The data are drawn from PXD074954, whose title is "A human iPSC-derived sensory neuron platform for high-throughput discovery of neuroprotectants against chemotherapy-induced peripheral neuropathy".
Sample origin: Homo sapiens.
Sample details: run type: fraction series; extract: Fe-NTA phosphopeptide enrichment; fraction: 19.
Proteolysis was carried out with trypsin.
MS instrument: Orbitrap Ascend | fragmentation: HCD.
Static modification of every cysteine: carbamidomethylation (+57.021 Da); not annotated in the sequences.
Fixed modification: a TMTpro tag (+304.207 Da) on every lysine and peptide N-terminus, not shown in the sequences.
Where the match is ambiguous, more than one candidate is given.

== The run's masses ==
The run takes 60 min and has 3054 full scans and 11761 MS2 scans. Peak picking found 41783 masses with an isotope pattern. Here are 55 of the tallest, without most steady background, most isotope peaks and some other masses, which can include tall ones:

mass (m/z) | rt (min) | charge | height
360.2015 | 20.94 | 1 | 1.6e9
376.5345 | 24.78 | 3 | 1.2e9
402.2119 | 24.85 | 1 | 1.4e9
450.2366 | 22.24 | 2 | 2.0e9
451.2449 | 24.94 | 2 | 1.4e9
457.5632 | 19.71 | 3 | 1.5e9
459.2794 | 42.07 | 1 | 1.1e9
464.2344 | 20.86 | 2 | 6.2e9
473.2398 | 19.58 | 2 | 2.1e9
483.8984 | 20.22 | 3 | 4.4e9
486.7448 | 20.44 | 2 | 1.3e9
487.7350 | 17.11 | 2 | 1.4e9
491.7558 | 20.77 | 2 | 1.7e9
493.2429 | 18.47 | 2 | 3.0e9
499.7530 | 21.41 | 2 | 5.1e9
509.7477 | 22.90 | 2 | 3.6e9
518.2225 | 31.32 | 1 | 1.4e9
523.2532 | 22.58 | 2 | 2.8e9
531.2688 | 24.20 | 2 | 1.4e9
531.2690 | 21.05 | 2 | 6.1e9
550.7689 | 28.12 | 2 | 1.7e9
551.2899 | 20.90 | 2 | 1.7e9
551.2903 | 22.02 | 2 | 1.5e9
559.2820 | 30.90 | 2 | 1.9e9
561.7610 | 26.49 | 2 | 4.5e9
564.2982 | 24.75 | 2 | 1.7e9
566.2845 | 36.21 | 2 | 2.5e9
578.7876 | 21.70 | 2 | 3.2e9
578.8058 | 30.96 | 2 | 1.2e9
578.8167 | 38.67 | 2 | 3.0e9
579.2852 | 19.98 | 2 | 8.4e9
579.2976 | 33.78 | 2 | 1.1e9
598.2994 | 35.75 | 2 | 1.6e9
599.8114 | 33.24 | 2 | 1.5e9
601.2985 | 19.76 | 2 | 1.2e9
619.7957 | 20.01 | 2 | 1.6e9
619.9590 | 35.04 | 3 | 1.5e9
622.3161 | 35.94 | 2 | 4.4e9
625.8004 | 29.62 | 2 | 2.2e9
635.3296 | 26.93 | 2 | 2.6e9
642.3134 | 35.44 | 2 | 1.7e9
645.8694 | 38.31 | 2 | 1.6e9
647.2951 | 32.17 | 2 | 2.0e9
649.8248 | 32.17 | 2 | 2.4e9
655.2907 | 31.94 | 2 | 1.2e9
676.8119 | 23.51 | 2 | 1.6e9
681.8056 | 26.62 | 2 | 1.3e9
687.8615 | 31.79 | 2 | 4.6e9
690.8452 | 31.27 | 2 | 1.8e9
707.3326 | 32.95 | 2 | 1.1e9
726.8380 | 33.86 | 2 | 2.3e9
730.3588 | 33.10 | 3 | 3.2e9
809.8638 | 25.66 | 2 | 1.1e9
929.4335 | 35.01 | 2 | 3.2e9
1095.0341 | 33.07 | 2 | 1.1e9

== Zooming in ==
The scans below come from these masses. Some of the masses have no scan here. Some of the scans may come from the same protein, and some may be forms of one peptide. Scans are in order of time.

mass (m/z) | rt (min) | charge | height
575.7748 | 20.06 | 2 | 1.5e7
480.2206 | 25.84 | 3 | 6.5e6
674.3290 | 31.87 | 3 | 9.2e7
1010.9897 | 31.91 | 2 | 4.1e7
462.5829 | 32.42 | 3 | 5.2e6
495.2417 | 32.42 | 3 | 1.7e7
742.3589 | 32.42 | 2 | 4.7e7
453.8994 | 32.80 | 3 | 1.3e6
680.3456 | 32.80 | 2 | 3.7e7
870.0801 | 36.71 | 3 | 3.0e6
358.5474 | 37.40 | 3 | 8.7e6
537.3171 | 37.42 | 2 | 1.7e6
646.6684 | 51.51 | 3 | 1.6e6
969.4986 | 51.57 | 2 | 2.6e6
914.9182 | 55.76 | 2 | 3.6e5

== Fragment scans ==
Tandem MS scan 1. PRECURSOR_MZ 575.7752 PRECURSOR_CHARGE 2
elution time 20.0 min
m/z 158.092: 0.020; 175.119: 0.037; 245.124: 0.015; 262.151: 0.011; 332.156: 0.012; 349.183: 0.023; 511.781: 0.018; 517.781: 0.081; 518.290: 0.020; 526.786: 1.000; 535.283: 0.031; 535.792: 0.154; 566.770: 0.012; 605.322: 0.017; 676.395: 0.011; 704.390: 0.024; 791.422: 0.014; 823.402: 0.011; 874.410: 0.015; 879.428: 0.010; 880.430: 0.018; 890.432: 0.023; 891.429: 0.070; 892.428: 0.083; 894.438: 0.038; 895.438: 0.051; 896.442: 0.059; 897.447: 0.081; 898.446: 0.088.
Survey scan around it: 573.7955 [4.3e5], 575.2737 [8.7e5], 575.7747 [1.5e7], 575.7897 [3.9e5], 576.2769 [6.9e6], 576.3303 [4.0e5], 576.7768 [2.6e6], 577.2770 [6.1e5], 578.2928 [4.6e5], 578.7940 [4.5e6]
Peptide candidates: {"S[+79.9663]GSSVSSR": "low", "SGS[+79.9663]SVSSR": "low"}
The fragments leave the site open.
Ions assigned (top candidate): 158.092 y1-NH3, 175.119 y1, 245.124 y2-NH3, 262.151 y2, 332.156 y3-NH3, 349.183 y3, 518.290 b3-H3PO4, 526.786 precursor-H3PO4²⁺, 535.283 y5, 566.770 precursor-H2O²⁺, 605.322 b4-H3PO4, 704.390 b5-H3PO4, 791.422 b6-H3PO4

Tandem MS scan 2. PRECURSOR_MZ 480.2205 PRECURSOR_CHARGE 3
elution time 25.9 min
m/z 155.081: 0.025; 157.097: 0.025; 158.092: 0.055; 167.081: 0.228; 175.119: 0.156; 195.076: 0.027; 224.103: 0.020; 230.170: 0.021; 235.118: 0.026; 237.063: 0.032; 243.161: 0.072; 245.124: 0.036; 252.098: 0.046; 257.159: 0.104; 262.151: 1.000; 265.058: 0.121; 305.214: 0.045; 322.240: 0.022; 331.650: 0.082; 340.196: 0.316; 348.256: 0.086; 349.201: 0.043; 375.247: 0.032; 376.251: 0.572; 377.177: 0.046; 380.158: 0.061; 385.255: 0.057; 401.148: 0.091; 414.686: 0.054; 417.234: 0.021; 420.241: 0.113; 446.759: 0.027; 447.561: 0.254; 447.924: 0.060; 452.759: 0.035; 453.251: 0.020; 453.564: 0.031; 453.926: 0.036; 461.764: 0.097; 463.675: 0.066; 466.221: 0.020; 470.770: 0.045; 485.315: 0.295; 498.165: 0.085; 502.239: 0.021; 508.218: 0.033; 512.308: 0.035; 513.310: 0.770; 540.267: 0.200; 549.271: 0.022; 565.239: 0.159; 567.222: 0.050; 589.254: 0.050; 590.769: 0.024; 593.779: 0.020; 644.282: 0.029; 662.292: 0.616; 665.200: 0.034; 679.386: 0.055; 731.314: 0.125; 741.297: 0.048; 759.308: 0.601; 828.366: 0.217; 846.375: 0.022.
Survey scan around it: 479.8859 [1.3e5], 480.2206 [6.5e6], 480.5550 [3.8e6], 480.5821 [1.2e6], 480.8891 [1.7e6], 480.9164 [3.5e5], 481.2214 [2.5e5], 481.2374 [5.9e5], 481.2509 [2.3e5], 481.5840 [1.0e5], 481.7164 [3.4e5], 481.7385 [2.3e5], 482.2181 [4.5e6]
Peptide candidates: {"AHPS[+79.9663]PGMDSR": "very high"}
Ions assigned: 155.081 int. PG, 158.092 y1-NH3, 175.119 y1, 235.118 int. HP, 237.063 int. PS[+79.9663]-CO, 245.124 y2-NH3, 257.159 b2²⁺, 262.151 y2, 265.058 int. PS[+79.9663], 305.214 cleaved tag, 331.650 y6²⁺, 340.196 b4-H3PO4²⁺, 348.256 a1, 376.251 b1, 377.177 y3, 401.148 int. PGMD, 414.686 y8-H3PO4²⁺, 417.234 b6-H3PO4²⁺, 447.561 precursor-H3PO4³⁺, 463.675 y8²⁺, 466.221 b6²⁺, 485.315 a2, 508.218 y4, 513.310 b2, 540.267 b8-H3PO4²⁺, 565.239 y5, 589.254 b8²⁺, 644.282 y6-H2O, 662.292 y6, 665.200 int. PS[+79.9663]PGMD, 679.386 b4-H3PO4, 731.314 y7-H3PO4, 828.366 y8-H3PO4

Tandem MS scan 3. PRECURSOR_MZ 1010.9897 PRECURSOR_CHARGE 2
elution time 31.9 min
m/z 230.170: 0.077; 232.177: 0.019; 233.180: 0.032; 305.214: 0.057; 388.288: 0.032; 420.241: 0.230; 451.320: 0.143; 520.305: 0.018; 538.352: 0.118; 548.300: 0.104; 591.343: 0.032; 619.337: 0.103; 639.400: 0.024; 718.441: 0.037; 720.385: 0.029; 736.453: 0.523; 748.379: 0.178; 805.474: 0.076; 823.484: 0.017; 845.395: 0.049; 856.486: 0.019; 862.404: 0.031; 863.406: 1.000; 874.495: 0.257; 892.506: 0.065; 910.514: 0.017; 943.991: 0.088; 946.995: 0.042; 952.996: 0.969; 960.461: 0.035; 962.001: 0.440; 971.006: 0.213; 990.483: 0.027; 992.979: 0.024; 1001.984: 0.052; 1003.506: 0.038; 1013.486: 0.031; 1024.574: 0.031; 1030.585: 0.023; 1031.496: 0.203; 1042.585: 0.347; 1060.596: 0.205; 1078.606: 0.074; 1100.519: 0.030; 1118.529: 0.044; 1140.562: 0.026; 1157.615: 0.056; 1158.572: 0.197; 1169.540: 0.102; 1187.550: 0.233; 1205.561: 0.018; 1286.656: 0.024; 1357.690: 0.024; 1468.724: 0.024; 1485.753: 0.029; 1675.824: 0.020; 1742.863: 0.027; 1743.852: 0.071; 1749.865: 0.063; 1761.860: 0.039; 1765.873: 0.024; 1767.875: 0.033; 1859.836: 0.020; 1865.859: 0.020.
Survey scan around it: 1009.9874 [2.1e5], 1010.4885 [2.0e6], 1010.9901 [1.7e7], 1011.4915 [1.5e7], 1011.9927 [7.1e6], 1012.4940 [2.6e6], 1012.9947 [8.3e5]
Peptide candidates: {"DQAEDPASS[+79.9663]PTSK": "high"}
Ions assigned: 305.214 cleaved tag, 420.241 b1, 451.320 y1, 520.305 a2, 538.352 y2, 548.300 b2, 591.343 a3, 619.337 b3, 639.400 y3, 718.441 y4-H2O, 720.385 a4, 736.453 y4, 748.379 b4, 805.474 y5-H3PO4, 845.395 b5-H2O, 863.406 b5, 892.506 y6-H3PO4, 960.461 b6, 962.001 precursor-H3PO4²⁺, 990.483 y6, 1001.984 precursor-H2O²⁺, 1003.506 a7, 1013.486 b7-H2O, 1031.496 b7, 1060.596 y8-H3PO4, 1100.519 b8-H2O, 1118.529 b8, 1140.562 y8-H2O, 1158.572 y8, 1187.550 b9-H3PO4

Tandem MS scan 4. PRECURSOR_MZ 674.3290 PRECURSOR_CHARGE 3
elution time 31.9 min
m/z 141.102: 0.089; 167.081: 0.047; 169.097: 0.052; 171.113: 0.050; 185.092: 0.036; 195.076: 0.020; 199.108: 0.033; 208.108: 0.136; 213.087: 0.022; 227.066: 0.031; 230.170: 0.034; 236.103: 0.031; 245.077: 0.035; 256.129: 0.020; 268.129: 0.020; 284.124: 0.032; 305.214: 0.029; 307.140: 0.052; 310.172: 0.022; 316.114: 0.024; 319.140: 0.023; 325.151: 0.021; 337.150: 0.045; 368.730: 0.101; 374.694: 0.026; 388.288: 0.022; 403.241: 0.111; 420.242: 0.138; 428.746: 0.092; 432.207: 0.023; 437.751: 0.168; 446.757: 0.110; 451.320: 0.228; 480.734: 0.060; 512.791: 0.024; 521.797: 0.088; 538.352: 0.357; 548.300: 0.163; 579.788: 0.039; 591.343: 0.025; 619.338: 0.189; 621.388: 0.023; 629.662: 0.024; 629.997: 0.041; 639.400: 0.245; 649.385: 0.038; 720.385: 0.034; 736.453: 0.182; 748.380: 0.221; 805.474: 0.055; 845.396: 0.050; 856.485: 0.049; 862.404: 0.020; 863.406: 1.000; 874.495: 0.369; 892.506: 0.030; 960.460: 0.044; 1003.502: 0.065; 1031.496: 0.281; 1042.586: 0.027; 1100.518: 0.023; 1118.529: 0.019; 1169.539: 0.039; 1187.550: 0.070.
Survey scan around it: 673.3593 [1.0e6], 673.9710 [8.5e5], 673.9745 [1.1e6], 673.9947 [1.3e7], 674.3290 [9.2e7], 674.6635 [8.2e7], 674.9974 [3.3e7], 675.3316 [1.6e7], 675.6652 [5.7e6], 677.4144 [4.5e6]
Same neutral mass as scan 3, at another charge and at about the same time. The peaks in common include scan 3's b5, b6, b7, b8, y1, y2, y3 and y4.
Peptide candidates: {"DQAEDPASS[+79.9663]PTSK": "very high"}
Ions assigned: 141.102 int. PA-CO, 169.097 int. PA, 171.113 int. PT-CO, 185.092 int. DP-CO, 199.108 int. PT, 213.087 int. DP, 227.066 int. ED-H2O, 245.077 int. ED, 256.129 int. PAS, 284.124 int. DPA, 305.214 cleaved tag, 316.114 int. AED, 368.730 y4²⁺, 403.241 y5-H3PO4²⁺, 420.242 b1, 446.757 y6-H3PO4²⁺, 451.320 y1, 538.352 y2, 548.300 b2, 579.788 y8²⁺, 591.343 a3, 619.338 b3, 621.388 y3-H2O, 639.400 y3, 720.385 a4, 736.453 y4, 748.380 b4, 805.474 y5-H3PO4, 845.396 b5-H2O, 863.406 b5, 892.506 y6-H3PO4, 960.460 b6, 1003.502 a7, 1031.496 b7, 1100.518 b8-H2O, 1118.529 b8, 1187.550 b9-H3PO4

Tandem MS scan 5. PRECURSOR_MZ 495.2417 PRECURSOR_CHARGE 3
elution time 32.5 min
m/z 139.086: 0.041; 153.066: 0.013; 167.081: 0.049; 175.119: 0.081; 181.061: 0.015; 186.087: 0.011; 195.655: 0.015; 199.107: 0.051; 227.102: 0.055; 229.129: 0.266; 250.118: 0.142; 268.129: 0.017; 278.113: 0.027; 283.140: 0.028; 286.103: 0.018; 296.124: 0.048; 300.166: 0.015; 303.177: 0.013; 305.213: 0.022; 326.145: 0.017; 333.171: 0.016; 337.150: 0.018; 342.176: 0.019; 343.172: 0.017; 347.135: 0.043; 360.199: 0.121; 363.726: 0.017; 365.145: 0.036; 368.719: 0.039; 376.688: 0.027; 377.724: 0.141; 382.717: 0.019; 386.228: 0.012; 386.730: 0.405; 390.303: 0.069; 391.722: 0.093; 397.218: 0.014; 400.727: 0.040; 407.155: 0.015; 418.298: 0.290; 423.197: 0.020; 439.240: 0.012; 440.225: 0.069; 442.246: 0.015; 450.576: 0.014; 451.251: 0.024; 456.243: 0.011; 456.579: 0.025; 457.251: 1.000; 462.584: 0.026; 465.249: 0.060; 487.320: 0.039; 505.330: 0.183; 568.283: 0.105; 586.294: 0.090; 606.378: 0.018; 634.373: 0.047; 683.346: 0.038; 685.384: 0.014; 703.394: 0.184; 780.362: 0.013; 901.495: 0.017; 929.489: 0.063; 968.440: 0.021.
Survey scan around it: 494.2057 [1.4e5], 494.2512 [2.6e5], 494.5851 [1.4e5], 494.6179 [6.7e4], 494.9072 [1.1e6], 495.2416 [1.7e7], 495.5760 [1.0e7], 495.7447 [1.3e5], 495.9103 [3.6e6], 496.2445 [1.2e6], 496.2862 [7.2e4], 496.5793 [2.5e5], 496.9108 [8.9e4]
Peptide candidates: {"ISES[+79.9663]PEPGQR": "very high"}
Ions assigned: 175.119 y1, 186.087 int. GQ, 199.107 int. PE-CO, 227.102 int. PE, 229.129 y4²⁺, 283.140 int. PGQ, 303.177 y2, 305.213 cleaved tag, 333.171 y6-H2O²⁺, 342.176 y6²⁺, 343.172 y3-NH3, 360.199 y3, 376.688 y7-H3PO4²⁺, 390.303 a1, 418.298 b1, 439.240 y4-H2O, 440.225 y4-NH3, 457.251 y4, 462.584 precursor-H3PO4³⁺, 487.320 b2-H2O, 505.330 b2, 568.283 y5-H2O, 586.294 y5, 606.378 a3, 634.373 b3, 683.346 y6, 703.394 b4-H3PO4, 929.489 b6-H3PO4, 968.440 y9-H3PO4

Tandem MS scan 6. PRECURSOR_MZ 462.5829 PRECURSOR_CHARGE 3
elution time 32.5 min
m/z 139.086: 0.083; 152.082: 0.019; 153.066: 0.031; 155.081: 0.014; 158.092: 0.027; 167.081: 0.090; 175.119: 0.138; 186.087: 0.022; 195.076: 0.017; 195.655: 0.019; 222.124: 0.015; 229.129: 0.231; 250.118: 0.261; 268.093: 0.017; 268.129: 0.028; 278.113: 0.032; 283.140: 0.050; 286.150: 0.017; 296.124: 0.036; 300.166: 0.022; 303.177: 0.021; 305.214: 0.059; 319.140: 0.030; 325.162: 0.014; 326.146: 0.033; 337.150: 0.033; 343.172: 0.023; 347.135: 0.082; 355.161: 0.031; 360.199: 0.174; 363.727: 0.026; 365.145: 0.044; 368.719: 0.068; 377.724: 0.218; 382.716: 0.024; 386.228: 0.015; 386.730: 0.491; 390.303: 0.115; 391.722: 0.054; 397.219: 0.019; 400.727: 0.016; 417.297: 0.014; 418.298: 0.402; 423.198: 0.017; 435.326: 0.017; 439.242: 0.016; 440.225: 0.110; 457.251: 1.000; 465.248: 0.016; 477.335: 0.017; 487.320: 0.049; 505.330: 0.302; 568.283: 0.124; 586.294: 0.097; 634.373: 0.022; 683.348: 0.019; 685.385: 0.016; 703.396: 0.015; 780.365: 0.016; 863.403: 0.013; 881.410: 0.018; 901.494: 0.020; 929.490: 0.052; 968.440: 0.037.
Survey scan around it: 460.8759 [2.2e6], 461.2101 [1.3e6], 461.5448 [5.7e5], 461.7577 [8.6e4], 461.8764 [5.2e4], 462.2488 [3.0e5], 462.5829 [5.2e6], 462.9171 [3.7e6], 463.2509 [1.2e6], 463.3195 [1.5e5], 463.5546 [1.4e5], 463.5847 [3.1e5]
Compared with scan 5, the neutral mass is about 97.98 Da lighter. Shared peaks include scan 5's b3, y1, y2, y3, y4, y4²⁺, y5 and y6.
Peptide candidates: {"ISES[-18.0106]PEPGQR": "high"}
Ions assigned: 139.086 int. S[-18.0106]P-CO, 155.081 int. PG, 158.092 y1-NH3, 167.081 int. S[-18.0106]P, 175.119 y1, 186.087 int. GQ, 229.129 y4²⁺, 278.113 int. ES[-18.0106]P-H2O, 283.140 int. PGQ, 286.150 y2-NH3, 296.124 int. ES[-18.0106]P, 303.177 y2, 305.214 cleaved tag, 343.172 y3-NH3, 360.199 y3, 390.303 a1, 418.298 b1, 439.242 y4-H2O, 440.225 y4-NH3, 457.251 y4, 477.335 a2, 487.320 b2-H2O, 505.330 b2, 568.283 y5-H2O, 586.294 y5, 634.373 b3, 683.348 y6, 685.385 b4-H2O, 703.396 b4, 863.403 y8-H2O, 881.410 y8, 901.494 a6, 929.490 b6, 968.440 y9

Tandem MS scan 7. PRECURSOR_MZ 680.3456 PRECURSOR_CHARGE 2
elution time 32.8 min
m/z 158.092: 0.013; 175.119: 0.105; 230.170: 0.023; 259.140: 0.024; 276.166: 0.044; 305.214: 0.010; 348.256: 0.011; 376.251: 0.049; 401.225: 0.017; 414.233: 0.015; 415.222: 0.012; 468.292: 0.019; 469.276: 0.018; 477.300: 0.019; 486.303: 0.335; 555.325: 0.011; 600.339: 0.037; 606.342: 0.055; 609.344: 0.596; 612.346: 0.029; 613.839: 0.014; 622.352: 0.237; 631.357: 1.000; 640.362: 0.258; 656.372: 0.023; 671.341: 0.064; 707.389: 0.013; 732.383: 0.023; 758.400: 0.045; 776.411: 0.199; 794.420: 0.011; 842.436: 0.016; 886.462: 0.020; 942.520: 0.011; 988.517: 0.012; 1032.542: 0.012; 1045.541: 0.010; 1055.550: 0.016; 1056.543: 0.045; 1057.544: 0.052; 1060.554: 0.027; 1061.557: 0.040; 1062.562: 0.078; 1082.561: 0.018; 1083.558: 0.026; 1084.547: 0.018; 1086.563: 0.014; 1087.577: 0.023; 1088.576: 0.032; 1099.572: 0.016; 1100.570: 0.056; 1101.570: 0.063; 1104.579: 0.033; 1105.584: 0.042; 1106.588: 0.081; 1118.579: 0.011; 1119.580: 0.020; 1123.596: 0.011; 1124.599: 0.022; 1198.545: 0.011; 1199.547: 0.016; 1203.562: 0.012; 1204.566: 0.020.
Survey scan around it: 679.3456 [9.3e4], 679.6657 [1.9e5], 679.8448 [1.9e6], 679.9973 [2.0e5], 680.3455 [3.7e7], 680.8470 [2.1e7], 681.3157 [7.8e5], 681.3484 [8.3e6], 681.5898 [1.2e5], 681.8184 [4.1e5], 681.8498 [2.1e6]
Peptide candidates: {"ATETS[+79.9663]PLTR": "very high"}
Ions assigned: 158.092 y1-NH3, 175.119 y1, 259.140 y2-NH3, 276.166 y2, 305.214 cleaved tag, 348.256 a1, 376.251 b1, 468.292 y4-H2O, 469.276 y4-NH3, 477.300 b2, 486.303 y4, 555.325 y5-H3PO4, 606.342 b3, 631.357 precursor-H3PO4²⁺, 656.372 y6-H3PO4, 671.341 precursor-H2O²⁺, 707.389 b4, 776.411 b5-H3PO4, 886.462 y8-H3PO4

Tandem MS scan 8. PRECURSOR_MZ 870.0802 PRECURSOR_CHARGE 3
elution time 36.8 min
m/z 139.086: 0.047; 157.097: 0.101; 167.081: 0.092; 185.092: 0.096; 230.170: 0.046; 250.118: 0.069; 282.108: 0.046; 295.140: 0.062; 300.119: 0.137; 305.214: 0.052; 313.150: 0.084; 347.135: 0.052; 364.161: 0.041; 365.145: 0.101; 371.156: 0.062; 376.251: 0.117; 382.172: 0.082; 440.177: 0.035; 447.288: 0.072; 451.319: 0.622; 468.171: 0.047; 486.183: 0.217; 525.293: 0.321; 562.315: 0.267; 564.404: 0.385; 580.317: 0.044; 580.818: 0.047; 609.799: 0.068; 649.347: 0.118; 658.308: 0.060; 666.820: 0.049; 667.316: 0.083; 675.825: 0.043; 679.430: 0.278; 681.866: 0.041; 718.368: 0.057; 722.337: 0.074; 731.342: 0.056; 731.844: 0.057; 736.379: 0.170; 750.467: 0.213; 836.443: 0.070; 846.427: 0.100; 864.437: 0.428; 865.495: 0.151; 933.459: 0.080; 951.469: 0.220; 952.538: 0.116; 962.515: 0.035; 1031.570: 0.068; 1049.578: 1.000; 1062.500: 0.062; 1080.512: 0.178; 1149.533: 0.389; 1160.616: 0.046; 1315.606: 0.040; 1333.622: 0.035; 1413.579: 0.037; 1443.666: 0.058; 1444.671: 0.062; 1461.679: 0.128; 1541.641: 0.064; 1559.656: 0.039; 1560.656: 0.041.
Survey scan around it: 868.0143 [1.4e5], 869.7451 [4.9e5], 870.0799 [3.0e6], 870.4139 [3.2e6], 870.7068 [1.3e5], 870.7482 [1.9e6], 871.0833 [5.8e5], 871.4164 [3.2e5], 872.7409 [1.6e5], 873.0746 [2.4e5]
Peptide candidates: {"AADSSQSES[+79.9663]PSQPSDADIK": "very high"}
Ions assigned: 157.097 int. PS-CO, 167.081 int. PS-H2O, 185.092 int. PS, 282.108 int. PSD-H2O, 295.140 int. PSQ-H2O, 300.119 int. PSD, 305.214 cleaved tag, 313.150 int. PSQ, 371.156 int. PSDA, 376.251 b1, 447.288 b2, 451.319 y1, 486.183 int. PSDAD, 525.293 y7²⁺, 562.315 b3, 564.404 y2, 580.317 y8-H2O²⁺, 580.818 y8-H2O²⁺ 13C, 649.347 b4, 679.430 y3, 718.368 b5-H2O, 736.379 b5, 750.467 y4, 836.443 a6, 846.427 b6-H2O, 864.437 b6, 865.495 y5, 933.459 b7-H2O, 951.469 b7, 1031.570 y7-H2O, 1049.578 y7, 1062.500 b8-H2O, 1080.512 b8, 1149.533 b9-H3PO4, 1160.616 y8-NH3, 1333.622 b11-H3PO4, 1413.579 b11-H2O, 1461.679 b12-H3PO4, 1541.641 b12-H2O, 1559.656 b12, 1560.656 b12 13C

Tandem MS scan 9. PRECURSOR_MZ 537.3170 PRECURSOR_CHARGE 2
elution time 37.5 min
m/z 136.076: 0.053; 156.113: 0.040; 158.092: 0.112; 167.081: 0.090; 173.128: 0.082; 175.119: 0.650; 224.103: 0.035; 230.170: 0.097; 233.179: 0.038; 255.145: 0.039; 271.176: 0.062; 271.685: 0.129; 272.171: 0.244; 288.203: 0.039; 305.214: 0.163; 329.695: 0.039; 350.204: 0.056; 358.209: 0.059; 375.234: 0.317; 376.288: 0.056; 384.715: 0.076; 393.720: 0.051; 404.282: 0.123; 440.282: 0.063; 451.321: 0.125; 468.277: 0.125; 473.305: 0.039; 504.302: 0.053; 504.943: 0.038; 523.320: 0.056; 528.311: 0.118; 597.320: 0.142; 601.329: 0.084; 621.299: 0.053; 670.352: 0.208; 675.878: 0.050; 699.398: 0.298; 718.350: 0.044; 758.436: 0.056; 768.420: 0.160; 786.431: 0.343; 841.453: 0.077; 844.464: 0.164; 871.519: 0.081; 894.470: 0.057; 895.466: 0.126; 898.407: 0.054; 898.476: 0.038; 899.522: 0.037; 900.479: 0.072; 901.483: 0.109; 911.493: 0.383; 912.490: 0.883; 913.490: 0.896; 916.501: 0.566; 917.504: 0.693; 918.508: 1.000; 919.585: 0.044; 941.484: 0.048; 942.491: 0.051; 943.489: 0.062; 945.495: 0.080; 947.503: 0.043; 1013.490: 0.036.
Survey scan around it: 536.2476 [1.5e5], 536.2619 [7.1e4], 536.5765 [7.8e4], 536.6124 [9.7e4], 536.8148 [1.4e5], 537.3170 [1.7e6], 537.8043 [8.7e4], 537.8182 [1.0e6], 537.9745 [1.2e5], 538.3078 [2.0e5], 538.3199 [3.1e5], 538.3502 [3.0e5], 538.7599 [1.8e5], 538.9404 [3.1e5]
Peptide candidates: {"VS[-18.0106]PESIR": "high"}
Ions assigned: 158.092 y1-NH3, 175.119 y1, 271.176 y2-NH3, 288.203 y2, 305.214 cleaved tag, 358.209 y3-NH3, 375.234 y3, 376.288 a1, 404.282 b1, 473.305 b2, 528.311 precursor-H2O²⁺, 601.329 y5, 670.352 y6, 699.398 b4, 758.436 a5, 768.420 b5-H2O, 786.431 b5, 871.519 a6, 899.522 b6

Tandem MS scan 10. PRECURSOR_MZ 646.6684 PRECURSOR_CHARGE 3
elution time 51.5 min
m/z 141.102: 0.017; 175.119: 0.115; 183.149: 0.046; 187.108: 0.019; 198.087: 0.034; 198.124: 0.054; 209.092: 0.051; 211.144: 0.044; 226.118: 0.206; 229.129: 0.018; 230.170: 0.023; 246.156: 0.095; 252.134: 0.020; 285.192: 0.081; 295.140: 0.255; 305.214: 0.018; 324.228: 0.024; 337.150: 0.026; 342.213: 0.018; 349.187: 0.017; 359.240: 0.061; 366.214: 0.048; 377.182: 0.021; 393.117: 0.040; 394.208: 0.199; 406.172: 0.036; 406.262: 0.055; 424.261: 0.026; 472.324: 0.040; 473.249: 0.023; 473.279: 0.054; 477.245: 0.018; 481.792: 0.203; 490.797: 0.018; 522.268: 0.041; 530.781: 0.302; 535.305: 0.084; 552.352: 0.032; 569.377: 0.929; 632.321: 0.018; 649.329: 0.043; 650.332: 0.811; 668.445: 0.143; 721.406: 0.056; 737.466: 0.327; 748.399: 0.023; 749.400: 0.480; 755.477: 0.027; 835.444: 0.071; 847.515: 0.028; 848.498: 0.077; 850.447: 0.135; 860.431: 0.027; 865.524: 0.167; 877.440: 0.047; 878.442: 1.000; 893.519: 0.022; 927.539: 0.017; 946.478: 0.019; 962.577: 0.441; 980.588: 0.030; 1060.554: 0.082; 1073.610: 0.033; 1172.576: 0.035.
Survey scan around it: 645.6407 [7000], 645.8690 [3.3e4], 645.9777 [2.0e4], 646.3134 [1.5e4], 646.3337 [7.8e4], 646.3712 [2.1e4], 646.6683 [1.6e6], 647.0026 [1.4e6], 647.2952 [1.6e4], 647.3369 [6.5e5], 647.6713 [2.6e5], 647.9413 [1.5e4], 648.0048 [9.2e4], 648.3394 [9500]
Peptide candidates: {"TEDVEPQS[+79.9663]VPLLAR": "very high"}
Ions assigned: 175.119 y1, 183.149 int. PL-CO, 198.124 int. PQ-CO, 211.144 int. PL, 226.118 int. PQ, 229.129 y2-NH3, 246.156 y2, 285.192 y5²⁺, 305.214 cleaved tag, 324.228 int. PLL, 342.213 y3-NH3, 359.240 y3, 393.117 int. PQS[+79.9663], 406.262 b1, 472.324 y4, 473.249 y8-H2O²⁺, 481.792 y9-H3PO4²⁺, 522.268 y9-NH3²⁺, 530.781 y9²⁺, 535.305 b2, 552.352 y5-NH3, 569.377 y5, 632.321 b3-H2O, 650.332 b3, 668.445 y6, 721.406 a4, 737.466 y7-H3PO4, 749.400 b4, 835.444 y7, 850.447 a5, 860.431 b5-H2O, 865.524 y8-H3PO4, 878.442 b5, 946.478 y8-NH3, 962.577 y9-H3PO4, 1060.554 y9, 1172.576 b8-H3PO4

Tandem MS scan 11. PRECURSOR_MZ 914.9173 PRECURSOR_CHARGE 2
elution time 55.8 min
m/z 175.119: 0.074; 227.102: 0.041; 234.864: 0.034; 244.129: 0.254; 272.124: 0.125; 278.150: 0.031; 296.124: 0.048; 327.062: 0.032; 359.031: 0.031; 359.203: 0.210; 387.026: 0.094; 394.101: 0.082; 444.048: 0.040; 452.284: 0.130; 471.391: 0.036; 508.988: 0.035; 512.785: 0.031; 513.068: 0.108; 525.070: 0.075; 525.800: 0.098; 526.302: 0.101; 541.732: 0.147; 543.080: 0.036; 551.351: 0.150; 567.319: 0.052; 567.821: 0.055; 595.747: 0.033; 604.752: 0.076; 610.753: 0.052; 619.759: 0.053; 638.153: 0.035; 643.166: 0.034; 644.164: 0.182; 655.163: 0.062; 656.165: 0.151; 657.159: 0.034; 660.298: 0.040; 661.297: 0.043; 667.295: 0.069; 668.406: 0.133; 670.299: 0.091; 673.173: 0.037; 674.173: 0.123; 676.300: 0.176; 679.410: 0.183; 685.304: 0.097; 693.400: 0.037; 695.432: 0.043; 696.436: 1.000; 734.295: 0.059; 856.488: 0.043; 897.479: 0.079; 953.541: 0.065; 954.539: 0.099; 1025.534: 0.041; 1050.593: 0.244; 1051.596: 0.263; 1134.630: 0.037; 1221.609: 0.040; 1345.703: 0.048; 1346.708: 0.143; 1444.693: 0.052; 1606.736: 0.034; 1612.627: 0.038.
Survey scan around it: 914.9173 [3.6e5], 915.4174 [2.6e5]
Peptide candidates: no peptide assigned

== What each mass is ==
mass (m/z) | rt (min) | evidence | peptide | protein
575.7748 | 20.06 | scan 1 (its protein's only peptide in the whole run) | S[+79.9663]GSSVSSR (site uncertain) | PPHLN1 (rests on one peptide)
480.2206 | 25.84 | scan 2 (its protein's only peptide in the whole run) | AHPS[+79.9663]PGMDSR | TENT4A (rests on one peptide)
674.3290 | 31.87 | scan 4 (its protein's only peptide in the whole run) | DQAEDPASS[+79.9663]PTSK | TMEM132E (rests on one peptide)
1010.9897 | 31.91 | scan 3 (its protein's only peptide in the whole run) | DQAEDPASS[+79.9663]PTSK | TMEM132E (rests on one peptide)
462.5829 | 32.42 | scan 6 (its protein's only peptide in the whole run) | ISES[-18.0106]PEPGQR | BACH1 (rests on one peptide)
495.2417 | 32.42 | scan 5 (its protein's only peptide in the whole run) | ISES[+79.9663]PEPGQR | BACH1 (rests on one peptide)
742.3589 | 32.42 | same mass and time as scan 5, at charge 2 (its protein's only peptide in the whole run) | ISES[+79.9663]PEPGQR | BACH1 (rests on one peptide)
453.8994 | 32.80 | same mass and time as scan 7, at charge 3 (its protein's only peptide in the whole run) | ATETS[+79.9663]PLTR | KIF21B (rests on one peptide)
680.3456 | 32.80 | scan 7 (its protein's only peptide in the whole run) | ATETS[+79.9663]PLTR | KIF21B (rests on one peptide)
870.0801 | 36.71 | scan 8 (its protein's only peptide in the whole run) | AADSSQSES[+79.9663]PSQPSDADIK | NFIA (rests on one peptide)
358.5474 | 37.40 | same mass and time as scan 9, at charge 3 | VS[-18.0106]PESIR | IGSF9B
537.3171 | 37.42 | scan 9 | VS[-18.0106]PESIR | IGSF9B
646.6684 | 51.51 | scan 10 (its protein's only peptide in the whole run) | TEDVEPQS[+79.9663]VPLLAR | PTPRA (rests on one peptide)
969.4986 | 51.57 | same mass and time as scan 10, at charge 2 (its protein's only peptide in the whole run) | TEDVEPQS[+79.9663]VPLLAR | PTPRA (rests on one peptide)
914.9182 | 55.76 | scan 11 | no label | -